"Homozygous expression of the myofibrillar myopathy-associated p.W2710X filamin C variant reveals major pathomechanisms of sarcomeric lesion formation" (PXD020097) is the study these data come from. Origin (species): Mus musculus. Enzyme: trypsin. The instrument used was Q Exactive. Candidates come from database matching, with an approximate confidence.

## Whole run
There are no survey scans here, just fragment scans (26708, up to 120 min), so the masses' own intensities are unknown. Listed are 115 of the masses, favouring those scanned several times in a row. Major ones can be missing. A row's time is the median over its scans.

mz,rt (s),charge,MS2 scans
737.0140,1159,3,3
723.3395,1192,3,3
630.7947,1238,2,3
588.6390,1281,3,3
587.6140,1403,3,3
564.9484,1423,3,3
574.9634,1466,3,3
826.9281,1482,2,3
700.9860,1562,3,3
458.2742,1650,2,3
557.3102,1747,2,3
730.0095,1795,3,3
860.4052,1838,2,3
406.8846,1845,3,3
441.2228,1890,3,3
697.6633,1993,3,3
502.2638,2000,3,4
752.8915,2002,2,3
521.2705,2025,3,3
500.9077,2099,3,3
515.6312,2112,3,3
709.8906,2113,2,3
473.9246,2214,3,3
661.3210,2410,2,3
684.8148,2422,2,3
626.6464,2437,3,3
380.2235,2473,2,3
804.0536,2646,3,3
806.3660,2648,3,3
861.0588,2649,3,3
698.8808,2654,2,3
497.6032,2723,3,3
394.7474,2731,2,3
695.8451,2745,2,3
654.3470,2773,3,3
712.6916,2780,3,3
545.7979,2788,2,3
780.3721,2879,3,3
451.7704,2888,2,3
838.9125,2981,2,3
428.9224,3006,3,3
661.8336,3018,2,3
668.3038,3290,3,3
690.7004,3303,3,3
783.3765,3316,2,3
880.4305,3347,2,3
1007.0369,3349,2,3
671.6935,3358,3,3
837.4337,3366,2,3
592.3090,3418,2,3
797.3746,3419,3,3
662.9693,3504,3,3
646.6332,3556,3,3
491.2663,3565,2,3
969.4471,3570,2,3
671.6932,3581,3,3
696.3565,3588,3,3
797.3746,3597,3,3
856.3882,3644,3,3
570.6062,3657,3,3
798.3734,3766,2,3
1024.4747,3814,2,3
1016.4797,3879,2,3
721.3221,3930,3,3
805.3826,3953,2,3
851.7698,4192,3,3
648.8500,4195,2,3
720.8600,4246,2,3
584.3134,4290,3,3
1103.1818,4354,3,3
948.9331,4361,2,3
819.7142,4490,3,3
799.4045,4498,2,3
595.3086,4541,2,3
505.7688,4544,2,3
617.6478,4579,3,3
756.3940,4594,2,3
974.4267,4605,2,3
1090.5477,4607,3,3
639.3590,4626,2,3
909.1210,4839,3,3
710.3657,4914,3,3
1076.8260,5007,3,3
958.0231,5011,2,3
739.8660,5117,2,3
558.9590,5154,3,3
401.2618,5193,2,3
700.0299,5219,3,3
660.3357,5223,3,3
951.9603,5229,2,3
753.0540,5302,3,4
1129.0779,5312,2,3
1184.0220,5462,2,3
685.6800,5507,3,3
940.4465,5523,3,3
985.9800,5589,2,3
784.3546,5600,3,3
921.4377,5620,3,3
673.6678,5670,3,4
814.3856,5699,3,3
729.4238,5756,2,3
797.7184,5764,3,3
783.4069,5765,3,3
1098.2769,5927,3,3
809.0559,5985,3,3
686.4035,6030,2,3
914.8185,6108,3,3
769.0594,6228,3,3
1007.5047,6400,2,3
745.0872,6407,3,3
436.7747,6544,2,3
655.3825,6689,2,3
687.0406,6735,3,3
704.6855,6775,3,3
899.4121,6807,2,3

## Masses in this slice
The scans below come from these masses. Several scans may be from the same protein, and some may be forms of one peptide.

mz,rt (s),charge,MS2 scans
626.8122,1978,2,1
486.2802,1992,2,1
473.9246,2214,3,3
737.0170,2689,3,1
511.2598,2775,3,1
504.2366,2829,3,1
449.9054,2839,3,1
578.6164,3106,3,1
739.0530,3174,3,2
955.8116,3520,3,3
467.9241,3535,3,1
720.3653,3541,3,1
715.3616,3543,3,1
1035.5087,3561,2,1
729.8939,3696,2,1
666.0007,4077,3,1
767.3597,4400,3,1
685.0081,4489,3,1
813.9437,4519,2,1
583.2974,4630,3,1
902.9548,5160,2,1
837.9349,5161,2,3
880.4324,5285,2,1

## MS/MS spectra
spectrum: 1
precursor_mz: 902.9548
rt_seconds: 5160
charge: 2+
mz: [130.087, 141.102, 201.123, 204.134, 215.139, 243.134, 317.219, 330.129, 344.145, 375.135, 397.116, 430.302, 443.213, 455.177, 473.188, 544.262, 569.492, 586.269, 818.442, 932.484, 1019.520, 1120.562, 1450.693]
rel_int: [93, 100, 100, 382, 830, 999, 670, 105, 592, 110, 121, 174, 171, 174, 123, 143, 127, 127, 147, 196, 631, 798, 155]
Assignment: not identified

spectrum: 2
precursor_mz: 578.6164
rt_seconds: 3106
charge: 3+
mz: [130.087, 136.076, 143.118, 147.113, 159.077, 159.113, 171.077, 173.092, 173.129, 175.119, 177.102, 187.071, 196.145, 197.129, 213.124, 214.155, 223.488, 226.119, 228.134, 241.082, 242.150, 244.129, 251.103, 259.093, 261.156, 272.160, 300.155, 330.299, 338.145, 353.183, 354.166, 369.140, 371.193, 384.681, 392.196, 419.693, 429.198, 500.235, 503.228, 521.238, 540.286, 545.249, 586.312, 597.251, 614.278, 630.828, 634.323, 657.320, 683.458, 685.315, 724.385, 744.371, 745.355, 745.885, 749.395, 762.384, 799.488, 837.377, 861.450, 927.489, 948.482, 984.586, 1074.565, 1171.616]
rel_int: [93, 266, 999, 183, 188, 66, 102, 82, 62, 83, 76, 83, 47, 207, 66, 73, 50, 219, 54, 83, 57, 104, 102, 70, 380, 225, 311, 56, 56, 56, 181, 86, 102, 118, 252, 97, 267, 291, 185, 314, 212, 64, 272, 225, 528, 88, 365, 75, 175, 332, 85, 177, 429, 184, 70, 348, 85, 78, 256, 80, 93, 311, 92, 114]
Assignment: [Carbamidomethyl]-LEEAGGATSVQIEMNK
Match probability: 75%
Competing matches: n/a
Protein: Myosin-7 (Myh7, Q91Z83) (or a close relative), if the peptide is right
Annotation:
- y1-NH3, 130.09
- a1, 143.12
- y1, 147.11
- internal-AT, 173.09
- internal-QI-CO, 214.16
- internal-VQ, 228.13
- internal-EE-H2O, 241.08
- internal-QI, 242.15
- y2-NH3, 244.13
- internal-EE, 259.09
- y2, 261.16
- a2, 272.16
- b2, 300.16
- internal-QIE-H2O, 353.18
- internal-QIE, 371.19
- y3, 392.20
- b3, 429.20
- b4, 500.24
- y4-H2O, 503.23
- y4, 521.24
- b6, 614.28
- y5, 634.32
- a7, 657.32
- b7, 685.32
- y6-H2O, 744.37
- y6-NH3, 745.36
- y6, 762.38
- y7, 861.45
- y8, 948.48

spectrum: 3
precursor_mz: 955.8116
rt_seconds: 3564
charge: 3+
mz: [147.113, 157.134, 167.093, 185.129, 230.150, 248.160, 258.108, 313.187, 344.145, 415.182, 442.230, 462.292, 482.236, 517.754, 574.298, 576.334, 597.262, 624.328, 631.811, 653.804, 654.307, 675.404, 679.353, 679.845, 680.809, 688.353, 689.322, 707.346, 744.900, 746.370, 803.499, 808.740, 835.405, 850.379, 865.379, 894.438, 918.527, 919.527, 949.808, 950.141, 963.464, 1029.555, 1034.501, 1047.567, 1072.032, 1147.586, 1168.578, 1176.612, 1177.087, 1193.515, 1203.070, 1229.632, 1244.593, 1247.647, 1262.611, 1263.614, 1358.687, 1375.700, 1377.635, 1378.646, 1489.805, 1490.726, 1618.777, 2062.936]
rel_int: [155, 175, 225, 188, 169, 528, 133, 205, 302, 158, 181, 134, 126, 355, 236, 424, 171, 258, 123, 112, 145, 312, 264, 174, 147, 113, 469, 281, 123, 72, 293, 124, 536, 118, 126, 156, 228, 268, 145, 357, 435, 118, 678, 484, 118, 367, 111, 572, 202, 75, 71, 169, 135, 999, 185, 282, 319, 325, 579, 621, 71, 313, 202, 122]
Assignment: ALQEAH[Carbamidomethyl]QQALDDLQAEEDKVNTLTK
Match probability: 90%
Competing matches: n/a
Protein: Myosin-7 (Myh7, Q91Z83) (or a close relative)
Annotation:
- y1, 147.11
- a2, 157.13
- b2, 185.13
- y2-H2O, 230.15
- y2, 248.16
- internal-QE, 258.11
- b3, 313.19
- internal-LDD, 344.15
- internal-ALDD, 415.18
- b4, 442.23
- y4, 462.29
- b8²⁺, 482.24
- b9²⁺, 517.75
- b10²⁺, 574.30
- y5, 576.33
- y11²⁺, 624.33
- b11²⁺, 631.81
- y6, 675.40
- y12-H2O²⁺, 679.35
- y12-NH3²⁺, 679.85
- b12-NH3²⁺, 680.81
- y12²⁺, 688.35
- b12²⁺, 689.32
- b6, 707.35
- y13²⁺, 744.90
- y7, 803.50
- b7, 835.41
- y23³⁺, 894.44
- y8, 918.53
- prec-H2O³⁺, 949.81
- prec-NH3³⁺, 950.14
- b8, 963.46
- y9-H2O, 1029.56
- b9, 1034.50
- y9, 1047.57
- b10, 1147.59
- y20-NH3²⁺, 1168.58
- y10, 1176.61
- y20²⁺, 1177.09
- y11-H2O, 1229.63
- b11-H2O, 1244.59
- y11, 1247.65
- b11, 1262.61
- b11+i, 1263.61
- y12-NH3, 1358.69
- y12, 1375.70
- b12, 1377.64
- b12+i, 1378.65
- b13, 1490.73
- b14, 1618.78
- b18, 2062.94

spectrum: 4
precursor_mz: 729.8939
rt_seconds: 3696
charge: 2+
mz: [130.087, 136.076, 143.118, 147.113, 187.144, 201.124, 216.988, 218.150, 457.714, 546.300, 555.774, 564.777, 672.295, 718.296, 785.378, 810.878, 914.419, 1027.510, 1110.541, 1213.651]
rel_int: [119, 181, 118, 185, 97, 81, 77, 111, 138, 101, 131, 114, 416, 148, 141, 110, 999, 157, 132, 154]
Assignment: [Carbamidomethyl]-RDIDDLELTLAK
Match probability: 55%
Competing matches: RD[Carbamidomethyl]IDDLELTLAK - 5%; RDIDD[Carbamidomethyl]LELTLAK - 5%; RDID[Carbamidomethyl]DLELTLAK - 5%
Protein: Myosin-7 (Myh7, Q91Z83), if the peptide is right
Annotation for the leading candidate:
- y1-NH3, 130.09
- y1, 147.11
- y2-NH3, 201.12
- y2, 218.15
- b7²⁺, 457.71
- b9-H2O²⁺, 555.77
- b9²⁺, 564.78
- b5, 672.30
- b6, 785.38
- b7, 914.42
- b8, 1027.51
- b9-H2O, 1110.54

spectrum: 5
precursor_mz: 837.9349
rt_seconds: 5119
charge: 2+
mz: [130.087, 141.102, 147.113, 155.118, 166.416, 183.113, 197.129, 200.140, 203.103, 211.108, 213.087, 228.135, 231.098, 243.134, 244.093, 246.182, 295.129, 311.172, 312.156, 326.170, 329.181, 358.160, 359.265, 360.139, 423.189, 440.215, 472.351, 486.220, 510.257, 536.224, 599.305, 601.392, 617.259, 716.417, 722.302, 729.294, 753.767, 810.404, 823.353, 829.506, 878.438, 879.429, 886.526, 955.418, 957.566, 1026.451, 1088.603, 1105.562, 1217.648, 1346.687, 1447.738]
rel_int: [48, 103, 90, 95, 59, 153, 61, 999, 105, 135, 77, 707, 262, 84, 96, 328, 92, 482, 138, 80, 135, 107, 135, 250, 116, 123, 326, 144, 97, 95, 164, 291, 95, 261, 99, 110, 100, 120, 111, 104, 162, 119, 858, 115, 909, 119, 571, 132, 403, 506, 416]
Assignment: NLTEEMAGLDEIIVK
Match probability: 99%
Competing matches: n/a
Protein: Myosin-7 (Myh7, Q91Z83)
Annotation:
- y1-NH3, 130.09
- y1, 147.11
- a2, 200.14
- internal-TE-CO, 203.10
- b2-NH3, 211.11
- internal-TE-H2O, 213.09
- b2, 228.14
- internal-TE, 231.10
- internal-EI, 243.13
- y2, 246.18
- b3-H2O, 311.17
- b3-NH3, 312.16
- b3, 329.18
- internal-LDE, 358.16
- y3, 359.27
- internal-TEE, 360.14
- b4-H2O, 440.22
- y4, 472.35
- y5, 601.39
- y6, 716.42
- y7, 829.51
- y8, 886.53
- y9, 957.57
- y10, 1088.60
- y11, 1217.65
- y12, 1346.69
- y13, 1447.74

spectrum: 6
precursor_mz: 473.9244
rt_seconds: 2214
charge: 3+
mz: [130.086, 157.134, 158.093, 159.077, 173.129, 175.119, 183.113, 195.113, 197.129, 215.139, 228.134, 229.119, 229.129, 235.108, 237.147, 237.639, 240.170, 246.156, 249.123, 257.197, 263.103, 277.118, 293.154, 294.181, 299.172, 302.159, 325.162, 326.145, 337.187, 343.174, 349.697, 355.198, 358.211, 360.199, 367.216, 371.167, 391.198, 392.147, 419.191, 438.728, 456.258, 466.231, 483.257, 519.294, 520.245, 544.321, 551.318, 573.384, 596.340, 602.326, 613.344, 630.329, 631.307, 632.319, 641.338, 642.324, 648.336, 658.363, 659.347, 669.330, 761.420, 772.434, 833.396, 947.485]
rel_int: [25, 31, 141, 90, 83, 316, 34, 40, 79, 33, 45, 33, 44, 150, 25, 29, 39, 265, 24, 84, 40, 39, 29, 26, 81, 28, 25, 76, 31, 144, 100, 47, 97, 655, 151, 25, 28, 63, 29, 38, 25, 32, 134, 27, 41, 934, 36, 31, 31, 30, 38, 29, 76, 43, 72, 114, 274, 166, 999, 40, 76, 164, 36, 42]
Assignment: KKDFELN[Deamidated]ALNAR
Match probability: 99%
Competing matches: n/a
Protein: Myosin-7 (Myh7, Q91Z83)
Annotation:
- y1-NH3, 158.09
- y1, 175.12
- internal-LN, 228.13
- internal-LN[Deamidated], 229.12
- y2-NH3, 229.13
- internal-DF-CO, 235.11
- y4²⁺, 237.15
- b2-NH3, 240.17
- y2, 246.16
- internal-FE-CO, 249.12
- b2, 257.20
- internal-DF, 263.10
- internal-FE, 277.12
- internal-ALN, 299.17
- y3-NH3, 343.17
- b3-NH3, 355.20
- y3, 360.20
- internal-KDF, 391.20
- internal-DFE, 392.15
- b7²⁺, 438.73
- y4-NH3, 456.26
- b4, 519.29
- internal-KDFE, 520.25
- y5, 544.32
- b5-H2O, 630.33
- b5-NH3, 631.31
- y6-NH3, 642.32
- b5, 648.34
- y6, 659.35
- b6, 761.42
- y7, 772.43
- b8, 947.49

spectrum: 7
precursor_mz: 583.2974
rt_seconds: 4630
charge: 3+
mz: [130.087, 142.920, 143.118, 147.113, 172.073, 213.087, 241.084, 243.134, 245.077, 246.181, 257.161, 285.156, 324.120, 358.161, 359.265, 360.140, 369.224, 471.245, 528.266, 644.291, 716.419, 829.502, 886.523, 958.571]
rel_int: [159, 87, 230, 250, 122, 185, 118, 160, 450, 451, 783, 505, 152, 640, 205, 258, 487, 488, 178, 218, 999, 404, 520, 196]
Relative to scan 5, this peptide measures about 73.02 Da heavier. Recurring here: scan 5's y1, y2, y3, y6, y7 and y8.
Assignment: [Carbamidomethyl]-NLTEEM[Oxidation]AGLDEIIVK
Match probability: 90%
Competing matches: n/a
Protein: Myosin-7 (Myh7, Q91Z83)
Annotation:
- y1-NH3, 130.09
- y1, 147.11
- b1, 172.07
- internal-EI, 243.13
- internal-DE, 245.08
- y2, 246.18
- a2, 257.16
- b2, 285.16
- internal-LDE, 358.16
- y3, 359.27
- internal-TEE, 360.14
- internal-LDEI, 471.25
- b5, 644.29
- y6, 716.42
- y7, 829.50
- y8, 886.52

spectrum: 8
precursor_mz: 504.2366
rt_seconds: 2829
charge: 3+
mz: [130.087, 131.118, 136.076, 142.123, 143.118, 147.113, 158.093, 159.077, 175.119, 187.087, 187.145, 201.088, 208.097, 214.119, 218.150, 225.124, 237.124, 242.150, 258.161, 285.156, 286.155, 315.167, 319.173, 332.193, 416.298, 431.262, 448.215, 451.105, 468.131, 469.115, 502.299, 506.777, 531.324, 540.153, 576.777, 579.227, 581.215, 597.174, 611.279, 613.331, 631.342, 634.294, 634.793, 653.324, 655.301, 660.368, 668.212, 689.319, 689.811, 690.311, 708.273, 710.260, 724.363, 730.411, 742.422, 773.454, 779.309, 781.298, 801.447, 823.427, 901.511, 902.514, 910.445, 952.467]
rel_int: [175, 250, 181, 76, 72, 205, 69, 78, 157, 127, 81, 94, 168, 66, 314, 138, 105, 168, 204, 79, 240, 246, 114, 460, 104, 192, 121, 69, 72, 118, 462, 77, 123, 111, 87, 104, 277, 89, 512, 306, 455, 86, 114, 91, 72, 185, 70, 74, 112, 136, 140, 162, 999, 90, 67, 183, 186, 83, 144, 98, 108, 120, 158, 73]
Assignment: LQDAEEAVEAVNAK and an aluminium ion in place of three protons (+23.958 Da), position not fixed by the fragments
Match probability: 90%
Competing matches: n/a
Protein: Myosin-7 (Myh7, Q91Z83) (or a close relative)
Annotation:
- y1-NH3, 130.09
- y1, 147.11
- y2, 218.15
- b2-NH3, 225.12
- b2, 242.15
- internal-AVN, 285.16
- y3-NH3, 315.17
- y3, 332.19
- y4, 431.26
- internal-QD[Cation:Al]AE, 468.13
- internal-D[Cation:Al]AEE, 469.12
- y5, 502.30
- b5, 581.22
- y6-H2O, 613.33
- y6, 631.34
- y13-H2O²⁺, 690.31
- b6, 710.26
- y7, 730.41
- b7, 781.30
- y8, 801.45

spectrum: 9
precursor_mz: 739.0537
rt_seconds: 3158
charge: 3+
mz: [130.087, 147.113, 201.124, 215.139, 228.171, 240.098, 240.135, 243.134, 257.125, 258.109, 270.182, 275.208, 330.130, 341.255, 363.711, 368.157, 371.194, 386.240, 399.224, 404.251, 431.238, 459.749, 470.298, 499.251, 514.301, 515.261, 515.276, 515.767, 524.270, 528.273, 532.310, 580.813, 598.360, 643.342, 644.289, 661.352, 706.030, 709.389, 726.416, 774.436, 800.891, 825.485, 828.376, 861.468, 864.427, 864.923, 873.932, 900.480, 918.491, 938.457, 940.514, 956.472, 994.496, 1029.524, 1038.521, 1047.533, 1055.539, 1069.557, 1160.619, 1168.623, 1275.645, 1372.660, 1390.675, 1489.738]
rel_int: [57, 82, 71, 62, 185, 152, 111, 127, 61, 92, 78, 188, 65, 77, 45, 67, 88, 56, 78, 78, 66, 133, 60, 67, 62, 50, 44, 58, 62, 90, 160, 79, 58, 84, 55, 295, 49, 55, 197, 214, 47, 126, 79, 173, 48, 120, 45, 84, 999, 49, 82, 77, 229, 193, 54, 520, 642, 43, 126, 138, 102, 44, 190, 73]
Assignment: VKLEQQVDDLEGSLEQEKK
Match probability: 99%
Competing matches: n/a
Protein: Myosin-7 (Myh7, Q91Z83) (or a close relative)
Annotation:
- y1-NH3, 130.09
- y1, 147.11
- internal-SL, 201.12
- internal-LE-CO, 215.14
- b2, 228.17
- internal-EQ-H2O, 240.10
- internal-LE, 243.13
- internal-QQ, 257.13
- internal-EQ, 258.11
- y2, 275.21
- internal-VDD, 330.13
- b3, 341.26
- b6²⁺, 363.71
- internal-LEQ, 371.19
- y3-H2O, 386.24
- y3, 404.25
- y7²⁺, 431.24
- y8²⁺, 459.75
- b4, 470.30
- internal-LEQQ, 499.25
- y4-H2O, 514.30
- y9-H2O²⁺, 515.26
- y9-H2O²⁺+i, 515.77
- y9²⁺, 524.27
- b9²⁺, 528.27
- y4, 532.31
- y10²⁺, 580.81
- b5, 598.36
- y5-H2O, 643.34
- y5, 661.35
- y18³⁺, 706.03
- b6-NH3, 709.39
- b6, 726.42
- y6, 774.44
- y14-NH3²⁺, 800.89
- b7, 825.49
- y7, 861.47
- y15-H2O²⁺, 864.43
- y15-NH3²⁺, 864.92
- y8-H2O, 900.48
- y8, 918.49
- b8, 940.51
- y17²⁺, 994.50
- y9-H2O, 1029.52
- b9-NH3, 1038.52
- y9, 1047.53
- b9, 1055.54
- y10, 1160.62
- b10, 1168.62
- y11, 1275.65
- y12-H2O, 1372.66
- y12, 1390.68
- y13, 1489.74

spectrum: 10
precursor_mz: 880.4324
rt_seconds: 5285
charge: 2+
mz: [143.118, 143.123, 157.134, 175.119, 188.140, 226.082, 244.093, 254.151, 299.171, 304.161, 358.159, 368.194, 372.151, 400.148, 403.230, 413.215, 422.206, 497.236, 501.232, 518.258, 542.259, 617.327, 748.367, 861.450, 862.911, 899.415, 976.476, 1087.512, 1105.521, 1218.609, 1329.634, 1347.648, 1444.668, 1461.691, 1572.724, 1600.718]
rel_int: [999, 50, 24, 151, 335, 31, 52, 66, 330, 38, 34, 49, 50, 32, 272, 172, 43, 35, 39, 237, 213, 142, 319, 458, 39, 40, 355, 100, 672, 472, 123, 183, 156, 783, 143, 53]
Assignment: [Carbamidomethyl]-LQNEIEDLMVDVER
Match probability: 70%
Competing matches: n/a
Protein: Myosin-7 (Myh7, Q91Z83) (or a close relative), if the peptide is right
Annotation:
- a1, 143.12
- y1, 175.12
- internal-NE-H2O, 226.08
- internal-NE, 244.09
- b2, 299.17
- y2, 304.16
- internal-IED, 358.16
- internal-QNE, 372.15
- y3, 403.23
- b3, 413.22
- y4-NH3, 501.23
- y4, 518.26
- b4, 542.26
- y5, 617.33
- y6, 748.37
- y7, 861.45
- b7, 899.42
- y8, 976.48
- y9-H2O, 1087.51
- y9, 1105.52
- y10, 1218.61
- y11-H2O, 1329.63
- y11, 1347.65
- y12-NH3, 1444.67
- y12, 1461.69
- y13-NH3, 1572.72

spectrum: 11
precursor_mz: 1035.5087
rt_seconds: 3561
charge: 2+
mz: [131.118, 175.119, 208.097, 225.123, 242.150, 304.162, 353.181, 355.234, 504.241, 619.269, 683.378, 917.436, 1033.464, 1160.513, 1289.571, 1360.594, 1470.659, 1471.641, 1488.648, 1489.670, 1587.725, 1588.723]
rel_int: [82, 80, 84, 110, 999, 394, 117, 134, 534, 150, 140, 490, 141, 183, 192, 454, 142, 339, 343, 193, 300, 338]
Assignment: LQLQVQAEQDNLADAEER
Match probability: 99%
Competing matches: n/a
Protein: Myosin-7 (Myh7, Q91Z83)
Annotation:
- y1, 175.12
- b2-NH3, 225.12
- b2, 242.15
- y2, 304.16
- b3, 355.23
- y4, 504.24
- y5, 619.27
- y8, 917.44
- y10, 1160.51
- y11, 1289.57
- y12, 1360.59
- y13-H2O, 1470.66
- y13-NH3, 1471.64
- y13, 1488.65
- y14, 1587.73
- y14+i, 1588.72

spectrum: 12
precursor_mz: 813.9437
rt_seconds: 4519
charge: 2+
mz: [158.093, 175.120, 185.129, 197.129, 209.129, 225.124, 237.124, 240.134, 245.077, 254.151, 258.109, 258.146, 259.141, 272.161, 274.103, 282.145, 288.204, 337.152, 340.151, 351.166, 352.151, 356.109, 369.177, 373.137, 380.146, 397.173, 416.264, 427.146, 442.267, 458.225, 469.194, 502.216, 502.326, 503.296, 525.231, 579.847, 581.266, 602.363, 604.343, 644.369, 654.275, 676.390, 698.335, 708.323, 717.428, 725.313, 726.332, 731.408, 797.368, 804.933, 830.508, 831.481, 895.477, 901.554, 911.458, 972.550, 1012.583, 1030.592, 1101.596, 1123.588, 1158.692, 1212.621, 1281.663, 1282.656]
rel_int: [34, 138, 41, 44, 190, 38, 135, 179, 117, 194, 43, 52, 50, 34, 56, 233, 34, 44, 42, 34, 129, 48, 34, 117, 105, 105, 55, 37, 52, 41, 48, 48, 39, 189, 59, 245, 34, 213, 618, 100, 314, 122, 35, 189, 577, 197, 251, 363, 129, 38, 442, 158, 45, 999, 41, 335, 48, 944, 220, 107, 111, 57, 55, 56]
Assignment: [Gln->pyro-Glu]-QLDEKEALISQLTR
Match probability: 90%
Competing matches: n/a
Protein: Myosin-7 (Myh7, Q91Z83)
Annotation:
- y1-NH3, 158.09
- y1, 175.12
- internal-AL, 185.13
- a2, 197.13
- b2, 225.12
- internal-EK-H2O, 240.13
- internal-DE, 245.08
- internal-EK, 258.15
- y2-NH3, 259.14
- b3, 340.15
- internal-KEAL, 442.27
- internal-EKEA, 458.23
- b4, 469.19
- internal-DEKE, 502.22
- y10²⁺, 579.85
- y5, 604.34
- y11²⁺, 644.37
- a6, 698.34
- b6-H2O, 708.32
- y6, 717.43
- b6, 726.33
- b7, 797.37
- prec-H2O²⁺, 804.93
- y7, 830.51
- y8, 901.55
- y9-H2O, 1012.58
- y9, 1030.59
- y10, 1158.69

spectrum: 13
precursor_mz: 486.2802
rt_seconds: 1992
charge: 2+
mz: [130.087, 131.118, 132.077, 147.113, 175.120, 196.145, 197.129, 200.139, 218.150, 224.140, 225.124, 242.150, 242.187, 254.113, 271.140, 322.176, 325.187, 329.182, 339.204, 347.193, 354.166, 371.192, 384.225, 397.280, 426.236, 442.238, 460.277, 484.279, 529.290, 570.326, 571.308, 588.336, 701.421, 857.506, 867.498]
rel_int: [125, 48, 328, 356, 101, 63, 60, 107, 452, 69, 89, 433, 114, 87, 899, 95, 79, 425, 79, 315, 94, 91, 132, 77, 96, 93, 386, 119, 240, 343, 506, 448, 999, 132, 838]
Assignment: NK[Formyl]IQLEAK
Match probability: 70%
Competing matches: [Formyl]-NKIQLEAK - 20%
Protein: Myosin-7 (Myh7, Q91Z83) (or a close relative)
Annotation for the leading candidate:
- y1-NH3, 130.09
- y1, 147.11
- y2-H2O, 200.14
- y2, 218.15
- internal-IQ, 242.15
- b2-NH3, 254.11
- b2, 271.14
- y3-H2O, 329.18
- y3, 347.19
- internal-QLE, 371.19
- b3, 384.23
- y4, 460.28
- internal-IQLE, 484.28
- y5-H2O, 570.33
- y5-NH3, 571.31
- y5, 588.34
- y6, 701.42
- y7, 857.51

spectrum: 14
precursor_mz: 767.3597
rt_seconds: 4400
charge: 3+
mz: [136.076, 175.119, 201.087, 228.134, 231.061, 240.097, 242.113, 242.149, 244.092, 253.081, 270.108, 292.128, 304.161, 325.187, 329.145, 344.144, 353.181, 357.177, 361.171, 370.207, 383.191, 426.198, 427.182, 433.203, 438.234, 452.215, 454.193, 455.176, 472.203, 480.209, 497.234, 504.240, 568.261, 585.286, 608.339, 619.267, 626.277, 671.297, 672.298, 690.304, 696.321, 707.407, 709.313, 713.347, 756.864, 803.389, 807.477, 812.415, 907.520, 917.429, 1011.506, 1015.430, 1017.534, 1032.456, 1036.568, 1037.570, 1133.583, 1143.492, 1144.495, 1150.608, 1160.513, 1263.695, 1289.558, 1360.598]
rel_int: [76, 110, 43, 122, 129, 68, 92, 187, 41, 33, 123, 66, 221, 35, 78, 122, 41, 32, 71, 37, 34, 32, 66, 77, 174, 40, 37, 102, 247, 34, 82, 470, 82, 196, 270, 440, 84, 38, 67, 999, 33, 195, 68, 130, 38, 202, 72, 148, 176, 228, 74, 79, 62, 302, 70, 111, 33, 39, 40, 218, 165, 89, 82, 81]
Relative to scan 11, this peptide measures about 230.05 Da heavier. Recurring here: that scan's y1, y2, y4, y5, y8, y10, y11 and y12. Moved by the same mass: scan 11's b2 to 472.20 (b4 here), b3 to 585.29 (b5 here).
Assignment: N[Deamidated]DLQLQVQAEQDNLADAEER
Match probability: 95%
Competing matches: n/a
Protein: Myosin-7 (Myh7, Q91Z83)
Annotation:
- y1, 175.12
- internal-AE, 201.09
- internal-QV, 228.13
- b2, 231.06
- internal-LQ, 242.15
- internal-QD, 244.09
- y2, 304.16
- internal-QAE, 329.15
- b3, 344.14
- internal-DLQ, 357.18
- internal-QLQ, 370.21
- y3, 433.20
- b4-H2O, 454.19
- b4-NH3, 455.18
- b4, 472.20
- y4, 504.24
- b5-NH3, 568.26
- b5, 585.29
- y5, 619.27
- y6-H2O, 672.30
- y6, 690.30
- b6-NH3, 696.32
- b6, 713.35
- y7, 803.39
- b7, 812.42
- y8, 917.43
- b9, 1011.51
- y9-NH3, 1015.43
- y9, 1032.46
- y10-NH3, 1143.49
- y10-NH3+i, 1144.50
- y10, 1160.51
- y11, 1289.56
- y12, 1360.60

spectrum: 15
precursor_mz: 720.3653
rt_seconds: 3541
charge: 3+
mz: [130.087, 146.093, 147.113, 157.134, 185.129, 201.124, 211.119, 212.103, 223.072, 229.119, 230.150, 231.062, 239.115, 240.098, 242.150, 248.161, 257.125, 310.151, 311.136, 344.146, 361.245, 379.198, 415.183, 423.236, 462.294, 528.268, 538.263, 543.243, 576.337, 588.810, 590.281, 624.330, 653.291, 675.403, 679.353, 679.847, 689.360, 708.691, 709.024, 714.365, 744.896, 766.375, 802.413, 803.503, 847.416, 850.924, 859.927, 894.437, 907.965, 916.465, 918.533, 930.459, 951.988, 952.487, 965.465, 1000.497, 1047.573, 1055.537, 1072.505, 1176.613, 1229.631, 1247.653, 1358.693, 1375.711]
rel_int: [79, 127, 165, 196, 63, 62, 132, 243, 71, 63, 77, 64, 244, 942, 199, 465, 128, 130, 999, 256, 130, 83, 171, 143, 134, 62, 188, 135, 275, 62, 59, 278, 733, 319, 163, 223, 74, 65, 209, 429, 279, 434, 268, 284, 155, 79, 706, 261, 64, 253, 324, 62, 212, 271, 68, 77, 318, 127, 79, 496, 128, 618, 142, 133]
Against scan 3, the neutral mass is about 706.34 Da lighter. Recurring here: scan 3's y7, y8, y9, y10, y11, y11²⁺, y12 and y13²⁺. Shifted by that mass: that scan's b8 to 257.13 (b2 here).
Assignment: QQALDDLQAEEDKVNTLTK
Match probability: 99%
Competing matches: n/a
Protein: Myosin-7 (Myh7, Q91Z83) (or a close relative)
Annotation:
- y1-NH3, 130.09
- y1, 147.11
- internal-AL-CO, 157.13
- internal-AL, 185.13
- internal-LD-CO, 201.12
- internal-LD, 229.12
- y2-H2O, 230.15
- internal-DD, 231.06
- b2-H2O, 239.12
- b2-NH3, 240.10
- internal-LQ, 242.15
- y2, 248.16
- b2, 257.13
- b3-H2O, 310.15
- b3-NH3, 311.14
- internal-LDD, 344.15
- y3, 361.25
- internal-ALDD, 415.18
- b4-H2O, 423.24
- y4, 462.29
- b5-H2O, 538.26
- y5, 576.34
- y10²⁺, 588.81
- y11²⁺, 624.33
- b6-H2O, 653.29
- y6, 675.40
- y12-H2O²⁺, 679.35
- y12-NH3²⁺, 679.85
- prec-H2O³⁺, 714.37
- y13²⁺, 744.90
- b7-H2O, 766.38
- y14²⁺, 802.41
- y7, 803.50
- y15-H2O²⁺, 850.92
- y15²⁺, 859.93
- b8-H2O, 894.44
- y16-NH3²⁺, 907.97
- y16²⁺, 916.47
- y8, 918.53
- y17²⁺, 951.99
- y17²⁺+i, 952.49
- b9-H2O, 965.47
- y9, 1047.57
- y10, 1176.61
- y11-H2O, 1229.63
- y11, 1247.65
- y12-NH3, 1358.69
- y12, 1375.71

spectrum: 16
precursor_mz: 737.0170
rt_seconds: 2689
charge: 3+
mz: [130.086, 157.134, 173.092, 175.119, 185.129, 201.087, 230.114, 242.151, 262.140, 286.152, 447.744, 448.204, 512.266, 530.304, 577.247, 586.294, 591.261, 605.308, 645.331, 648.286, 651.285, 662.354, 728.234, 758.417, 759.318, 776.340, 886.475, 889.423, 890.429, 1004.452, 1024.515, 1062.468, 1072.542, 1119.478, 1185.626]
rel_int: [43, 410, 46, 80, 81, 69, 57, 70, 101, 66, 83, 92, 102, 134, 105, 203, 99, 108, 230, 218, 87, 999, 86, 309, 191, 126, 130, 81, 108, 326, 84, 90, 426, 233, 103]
Assignment: ALQEAHQQALDDLQAEE[Carbamidomethyl]DK
Match probability: 65%
Competing matches: ALQEAHQQALDDLQAE[Carbamidomethyl]EDK - 5%
Protein: Myosin-7 (Myh7, Q91Z83) (or a close relative), if the peptide is right
Annotation for the leading candidate:
- y1-NH3, 130.09
- a2, 157.13
- internal-EA-CO, 173.09
- b2, 185.13
- internal-EA, 201.09
- internal-LQ, 242.15
- y2, 262.14
- y3, 448.20
- y4, 577.25
- y5, 648.29
- y6-NH3, 759.32
- y6, 776.34
- y7, 889.42
- y8, 1004.45
- y9, 1119.48

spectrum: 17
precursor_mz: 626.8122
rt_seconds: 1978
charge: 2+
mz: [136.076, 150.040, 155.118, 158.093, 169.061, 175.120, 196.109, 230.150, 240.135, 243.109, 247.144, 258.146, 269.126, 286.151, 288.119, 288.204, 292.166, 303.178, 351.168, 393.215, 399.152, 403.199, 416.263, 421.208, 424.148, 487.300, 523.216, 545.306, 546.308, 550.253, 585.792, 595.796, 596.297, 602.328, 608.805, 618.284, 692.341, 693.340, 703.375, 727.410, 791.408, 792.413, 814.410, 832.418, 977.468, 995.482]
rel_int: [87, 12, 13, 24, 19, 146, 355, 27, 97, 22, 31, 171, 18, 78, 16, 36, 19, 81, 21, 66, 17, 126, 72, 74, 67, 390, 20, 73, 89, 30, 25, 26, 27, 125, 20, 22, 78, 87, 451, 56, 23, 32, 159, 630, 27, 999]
Assignment: TK[Formyl]YETDAIQR
Match probability: 65%
Competing matches: [Formyl]-TKYETDAIQR - 20%
Protein: Myosin-7 (Myh7, Q91Z83) (or a close relative)
Annotation for the leading candidate:
- immonium Y, 136.08
- y1-NH3, 158.09
- y1, 175.12
- a2, 230.15
- b2-H2O, 240.14
- b2, 258.15
- y2-NH3, 286.15
- internal-TDA, 288.12
- y2, 303.18
- a3, 393.22
- b3-H2O, 403.20
- y3, 416.26
- b3, 421.21
- y4, 487.30
- b4, 550.25
- y5, 602.33
- y6, 703.38
- y7-H2O, 814.41
- y7, 832.42
- y8-H2O, 977.47
- y8, 995.48

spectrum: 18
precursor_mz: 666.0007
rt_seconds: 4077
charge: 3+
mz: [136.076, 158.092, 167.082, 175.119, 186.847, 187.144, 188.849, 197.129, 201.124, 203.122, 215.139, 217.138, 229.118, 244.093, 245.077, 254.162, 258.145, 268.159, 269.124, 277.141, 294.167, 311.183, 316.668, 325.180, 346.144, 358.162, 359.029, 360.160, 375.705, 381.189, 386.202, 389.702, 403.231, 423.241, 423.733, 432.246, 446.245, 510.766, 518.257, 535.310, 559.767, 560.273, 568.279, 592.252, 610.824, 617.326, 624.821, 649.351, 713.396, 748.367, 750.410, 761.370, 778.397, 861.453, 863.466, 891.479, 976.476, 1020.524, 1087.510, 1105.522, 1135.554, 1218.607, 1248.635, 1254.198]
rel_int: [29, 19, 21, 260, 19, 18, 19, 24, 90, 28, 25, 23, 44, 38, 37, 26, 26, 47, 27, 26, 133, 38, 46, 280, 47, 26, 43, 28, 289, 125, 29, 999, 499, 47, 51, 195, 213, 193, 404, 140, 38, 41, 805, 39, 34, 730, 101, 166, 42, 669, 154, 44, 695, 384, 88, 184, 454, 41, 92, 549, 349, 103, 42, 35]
Assignment: HRLQNEIEDLMVDVER
Match probability: 99%
Competing matches: n/a
Protein: Myosin-7 (Myh7, Q91Z83) (or a close relative)
Annotation:
- y1-NH3, 158.09
- y1, 175.12
- internal-DL-CO, 201.12
- internal-DL, 229.12
- internal-NE, 244.09
- internal-ED, 245.08
- b4²⁺, 268.16
- b2-NH3, 277.14
- b2, 294.17
- b5-NH3²⁺, 316.67
- b5²⁺, 325.18
- internal-MVD, 346.14
- internal-IED, 358.16
- internal-DLM, 360.16
- b6-NH3²⁺, 381.19
- y3-NH3, 386.20
- b6²⁺, 389.70
- y3, 403.23
- b7²⁺, 446.25
- b8²⁺, 510.77
- y4, 518.26
- b4, 535.31
- b9-NH3²⁺, 559.77
- b9-NH3²⁺+i, 560.27
- b9²⁺, 568.28
- y5, 617.33
- b10²⁺, 624.82
- b5, 649.35
- y6, 748.37
- b6-NH3, 761.37
- b6, 778.40
- y7, 861.45
- b7, 891.48
- y8, 976.48
- b8, 1020.52
- y9-H2O, 1087.51
- y9, 1105.52
- b9, 1135.55
- y10, 1218.61
- b10, 1248.64

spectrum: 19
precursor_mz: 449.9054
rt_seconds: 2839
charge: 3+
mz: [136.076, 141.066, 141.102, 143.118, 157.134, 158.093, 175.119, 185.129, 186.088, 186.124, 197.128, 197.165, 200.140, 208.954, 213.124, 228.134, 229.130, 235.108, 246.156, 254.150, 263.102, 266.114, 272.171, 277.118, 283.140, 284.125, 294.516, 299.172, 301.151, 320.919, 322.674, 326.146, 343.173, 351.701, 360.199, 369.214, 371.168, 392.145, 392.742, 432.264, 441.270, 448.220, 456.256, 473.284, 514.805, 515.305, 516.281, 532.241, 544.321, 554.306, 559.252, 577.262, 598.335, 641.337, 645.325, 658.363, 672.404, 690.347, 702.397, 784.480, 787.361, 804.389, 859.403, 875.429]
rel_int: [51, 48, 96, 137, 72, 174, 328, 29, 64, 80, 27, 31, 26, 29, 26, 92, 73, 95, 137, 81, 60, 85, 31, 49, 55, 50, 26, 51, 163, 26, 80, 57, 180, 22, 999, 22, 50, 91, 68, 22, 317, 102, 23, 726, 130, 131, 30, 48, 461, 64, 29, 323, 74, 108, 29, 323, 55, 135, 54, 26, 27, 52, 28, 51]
Compared with scan 6, this peptide measures about 72.06 Da lighter. Shared peaks include that scan's y1, y2, y3 and y5. Shifted by that mass: that scan's b8 to 875.43 (b7 here).
Assignment: [Carbamidomethyl]-KDFELNALNAR
Match probability: 85%
Competing matches: n/a
Protein: Myosin-7 (Myh7, Q91Z83)
Annotation:
- internal-AL-CO, 157.13
- y1-NH3, 158.09
- y1, 175.12
- internal-AL, 185.13
- internal-NA, 186.09
- b1, 186.12
- internal-LN-CO, 200.14
- internal-LN, 228.13
- y2-NH3, 229.13
- internal-DF-CO, 235.11
- y2, 246.16
- internal-DF, 263.10
- internal-FE, 277.12
- b2-H2O, 283.14
- b2-NH3, 284.13
- internal-LNA, 299.17
- b2, 301.15
- y3-NH3, 343.17
- y3, 360.20
- internal-DFE, 392.15
- b3, 448.22
- y4-NH3, 456.26
- y4, 473.28
- y5, 544.32
- b4-H2O, 559.25
- b4, 577.26
- y6-NH3, 641.34
- y6, 658.36
- b5, 690.35
- b6-NH3, 787.36
- b6, 804.39
- b7, 875.43

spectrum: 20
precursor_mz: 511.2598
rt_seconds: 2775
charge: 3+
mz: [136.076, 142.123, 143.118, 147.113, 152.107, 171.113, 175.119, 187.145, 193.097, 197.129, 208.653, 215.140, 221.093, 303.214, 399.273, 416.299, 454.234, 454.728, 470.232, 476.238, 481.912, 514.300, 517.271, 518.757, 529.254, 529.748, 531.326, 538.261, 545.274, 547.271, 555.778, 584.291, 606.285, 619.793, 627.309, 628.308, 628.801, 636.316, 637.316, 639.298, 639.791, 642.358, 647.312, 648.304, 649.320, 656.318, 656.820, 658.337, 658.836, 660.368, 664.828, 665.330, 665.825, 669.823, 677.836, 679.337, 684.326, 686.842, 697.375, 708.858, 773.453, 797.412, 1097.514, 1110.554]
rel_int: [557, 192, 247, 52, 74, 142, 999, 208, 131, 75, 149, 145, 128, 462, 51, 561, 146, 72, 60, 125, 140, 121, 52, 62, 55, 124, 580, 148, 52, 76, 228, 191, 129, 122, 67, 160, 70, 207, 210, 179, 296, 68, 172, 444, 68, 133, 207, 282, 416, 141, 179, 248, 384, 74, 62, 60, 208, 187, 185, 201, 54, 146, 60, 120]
Assignment: LTYTQQLEDLKR and an aluminium ion in place of three protons (+23.958 Da), position not fixed by the fragments
Match probability: 90%
Competing matches: n/a
Protein: Myosin-7 (Myh7, Q91Z83)
Annotation:
- immonium Y, 136.08
- y1, 175.12
- a2, 187.15
- b2-H2O, 197.13
- y3²⁺, 208.65
- b2, 215.14
- y2, 303.21
- y3-NH3, 399.27
- y3, 416.30
- y7-H2O²⁺, 454.23
- y7-NH3²⁺, 454.73
- y4-NH3, 514.30
- y8-NH3²⁺, 518.76
- y4, 531.33
- b11²⁺, 679.34
- y5, 684.33
- y6, 797.41

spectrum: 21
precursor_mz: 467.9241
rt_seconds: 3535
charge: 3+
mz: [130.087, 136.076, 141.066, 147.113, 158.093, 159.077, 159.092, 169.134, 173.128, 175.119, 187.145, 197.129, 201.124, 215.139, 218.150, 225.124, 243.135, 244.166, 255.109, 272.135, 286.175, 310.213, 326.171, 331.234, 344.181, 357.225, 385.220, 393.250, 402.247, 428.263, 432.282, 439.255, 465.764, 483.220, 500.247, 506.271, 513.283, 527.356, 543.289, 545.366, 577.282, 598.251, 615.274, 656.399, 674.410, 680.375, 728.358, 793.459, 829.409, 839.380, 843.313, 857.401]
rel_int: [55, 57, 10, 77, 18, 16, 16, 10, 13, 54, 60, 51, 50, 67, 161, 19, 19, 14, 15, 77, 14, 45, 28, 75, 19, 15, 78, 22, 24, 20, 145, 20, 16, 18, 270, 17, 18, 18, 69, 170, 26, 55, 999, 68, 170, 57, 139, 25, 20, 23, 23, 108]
Assignment: RDIDDLELTLAK
Match probability: 99%
Competing matches: n/a
Protein: Myosin-7 (Myh7, Q91Z83)
Annotation:
- y1-NH3, 130.09
- y1, 147.11
- internal-LT-CO, 187.15
- internal-LT-H2O, 197.13
- y2-NH3, 201.12
- internal-LT, 215.14
- y2, 218.15
- internal-LE-H2O, 225.12
- internal-LE, 243.14
- b2-NH3, 255.11
- b2, 272.14
- internal-TLA, 286.18
- internal-ELT-H2O, 326.17
- y3, 331.23
- internal-ELT, 344.18
- a3, 357.23
- b3, 385.22
- y4, 432.28
- b4-NH3, 483.22
- b4, 500.25
- y5-H2O, 527.36
- y5, 545.37
- b5-NH3, 598.25
- b5, 615.27
- y6-H2O, 656.40
- y6, 674.41
- b6, 728.36
- a7, 829.41
- b7, 857.40

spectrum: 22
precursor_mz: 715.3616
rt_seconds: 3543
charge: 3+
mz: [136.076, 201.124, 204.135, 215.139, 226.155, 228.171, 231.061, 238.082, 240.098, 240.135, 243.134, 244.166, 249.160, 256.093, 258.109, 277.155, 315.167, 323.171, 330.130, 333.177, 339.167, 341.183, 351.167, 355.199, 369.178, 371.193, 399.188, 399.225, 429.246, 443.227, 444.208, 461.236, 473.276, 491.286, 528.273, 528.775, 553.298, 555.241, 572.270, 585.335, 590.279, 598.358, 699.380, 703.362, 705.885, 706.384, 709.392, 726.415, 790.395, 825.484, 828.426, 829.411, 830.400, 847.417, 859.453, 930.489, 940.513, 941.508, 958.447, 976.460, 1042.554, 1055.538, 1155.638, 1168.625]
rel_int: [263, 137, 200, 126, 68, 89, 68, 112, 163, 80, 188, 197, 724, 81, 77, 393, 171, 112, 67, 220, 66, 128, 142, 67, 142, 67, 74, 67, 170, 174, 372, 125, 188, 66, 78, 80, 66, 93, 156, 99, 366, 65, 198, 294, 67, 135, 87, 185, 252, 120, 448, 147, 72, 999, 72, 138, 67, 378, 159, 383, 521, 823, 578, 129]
Relative to scan 9, this peptide measures about 71.08 Da lighter. The peaks in common include scan 9's b2, b5, b6, b7, b8, b9, b9²⁺ and b10. Shifted by that mass: that scan's y2 to 204.14 (y1 here), y3 to 333.18 (y2 here), y4 to 461.24 (y3 here), y5 to 590.28 (y4 here), y6 to 703.36 (y5 here).
Assignment: VKLEQQVDDLEGSLEQEK[Carbamidomethyl]
Match probability: 65%
Competing matches: VKLEQQVDDLEGSLEQE[Carbamidomethyl]K - 10%
Protein: Myosin-7 (Myh7, Q91Z83) (or a close relative), if the peptide is right
Annotation for the leading candidate:
- internal-SL, 201.12
- y1, 204.14
- internal-LE-CO, 215.14
- b2, 228.17
- internal-DD, 231.06
- internal-EQ-H2O, 240.10
- internal-LE, 243.13
- internal-EQ, 258.11
- y2-H2O, 315.17
- internal-VDD, 330.13
- y2, 333.18
- b6-NH3²⁺, 355.20
- internal-LEQ, 371.19
- y3-H2O, 443.23
- y3-NH3, 444.21
- y3, 461.24
- b9²⁺, 528.27
- b9²⁺+i, 528.78
- y4-H2O, 572.27
- y4, 590.28
- b5, 598.36
- y5, 703.36
- b6-NH3, 709.39
- b6, 726.42
- y6, 790.40
- b7, 825.48
- y7-H2O, 829.41
- y7, 847.42
- b8, 940.51
- y8-H2O, 958.45
- y8, 976.46
- b9, 1055.54
- b10, 1168.63

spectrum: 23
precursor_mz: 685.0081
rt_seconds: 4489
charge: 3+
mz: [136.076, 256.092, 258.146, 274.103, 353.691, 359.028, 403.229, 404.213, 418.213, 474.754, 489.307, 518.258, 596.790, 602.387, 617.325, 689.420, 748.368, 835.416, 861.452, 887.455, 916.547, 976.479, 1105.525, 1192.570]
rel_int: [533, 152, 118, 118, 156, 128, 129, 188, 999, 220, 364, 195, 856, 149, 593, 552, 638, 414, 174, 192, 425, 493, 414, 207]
Assignment: H[Carbamidomethyl]RLQNEIEDLMVDVER
Match probability: 35%
Competing matches: [Carbamidomethyl]-HRLQNEIEDLMVDVER - 30%
Protein: Myosin-7 (Myh7, Q91Z83) (or a close relative), if the peptide is right
Annotation for the leading candidate:
- b5²⁺, 353.69
- y3, 403.23
- b6²⁺, 418.21
- b7²⁺, 474.75
- y4, 518.26
- b9²⁺, 596.79
- y5, 617.33
- y6, 748.37
- b6, 835.42
- y7, 861.45
- y8, 976.48
- y9, 1105.53
- b9, 1192.57

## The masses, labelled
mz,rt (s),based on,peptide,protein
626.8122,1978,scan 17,TK[Formyl]YETDAIQR (site uncertain),Myh7 (or a close relative)
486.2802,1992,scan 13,NK[Formyl]IQLEAK (site uncertain),Myh7 (or a close relative)
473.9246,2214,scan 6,KKDFELN[Deamidated]ALNAR,Myh7
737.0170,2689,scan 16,ALQEAHQQALDDLQAEE[Carbamidomethyl]DK (uncertain),"Myh7 (or a close relative), if the peptide is right"
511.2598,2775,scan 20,LTYTQQLEDLKR with an aluminium ion in place of three protons (+23.958 Da); the site is not settled,Myh7
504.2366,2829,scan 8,LQDAEEAVEAVNAK with an aluminium ion in place of three protons (+23.958 Da); the site is not settled,Myh7 (or a close relative)
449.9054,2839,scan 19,[Carbamidomethyl]-KDFELNALNAR,Myh7
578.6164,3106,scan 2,[Carbamidomethyl]-LEEAGGATSVQIEMNK (uncertain),"Myh7 (or a close relative), if the peptide is right"
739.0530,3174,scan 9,VKLEQQVDDLEGSLEQEKK,Myh7 (or a close relative)
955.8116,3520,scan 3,ALQEAH[Carbamidomethyl]QQALDDLQAEEDKVNTLTK,Myh7 (or a close relative)
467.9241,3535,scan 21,RDIDDLELTLAK,Myh7
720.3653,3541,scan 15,QQALDDLQAEEDKVNTLTK,Myh7 (or a close relative)
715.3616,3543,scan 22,VKLEQQVDDLEGSLEQEK[Carbamidomethyl] (uncertain),"Myh7 (or a close relative), if the peptide is right"
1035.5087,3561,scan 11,LQLQVQAEQDNLADAEER,Myh7
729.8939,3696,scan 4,[Carbamidomethyl]-RDIDDLELTLAK (uncertain),"Myh7, if the peptide is right"
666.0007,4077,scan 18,HRLQNEIEDLMVDVER,Myh7 (or a close relative)
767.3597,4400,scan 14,N[Deamidated]DLQLQVQAEQDNLADAEER,Myh7
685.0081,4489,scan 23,H[Carbamidomethyl]RLQNEIEDLMVDVER (only a guess),"Myh7 (or a close relative), if the peptide is right"
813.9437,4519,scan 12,[Gln->pyro-Glu]-QLDEKEALISQLTR,Myh7
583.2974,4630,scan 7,[Carbamidomethyl]-NLTEEM[Oxidation]AGLDEIIVK,Myh7
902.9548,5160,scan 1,not assigned,-
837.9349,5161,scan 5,NLTEEMAGLDEIIVK,Myh7
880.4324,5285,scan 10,[Carbamidomethyl]-LQNEIEDLMVDVER (uncertain),"Myh7 (or a close relative), if the peptide is right"

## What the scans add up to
- Scans 3, 5, 6, 7, 8, 9, 11, 12, 13, 14, 15, 17, 18, 19, 20 and 21: 15 peptides of Myosin-7 (Myh7, Q91Z83). These scans cover residues 885-904, 911-918, 952-963, 977-991, 998-1022, 1025-1043, 1082-1093, 1290-1303, 1306-1317, 1373-1382, 1397-1410 and 1419-1434 of its 1935 residues. 7 of the peptides could also come from a close relative. Scans 2, 4, 10, 16, 22 and 23 may belong here too.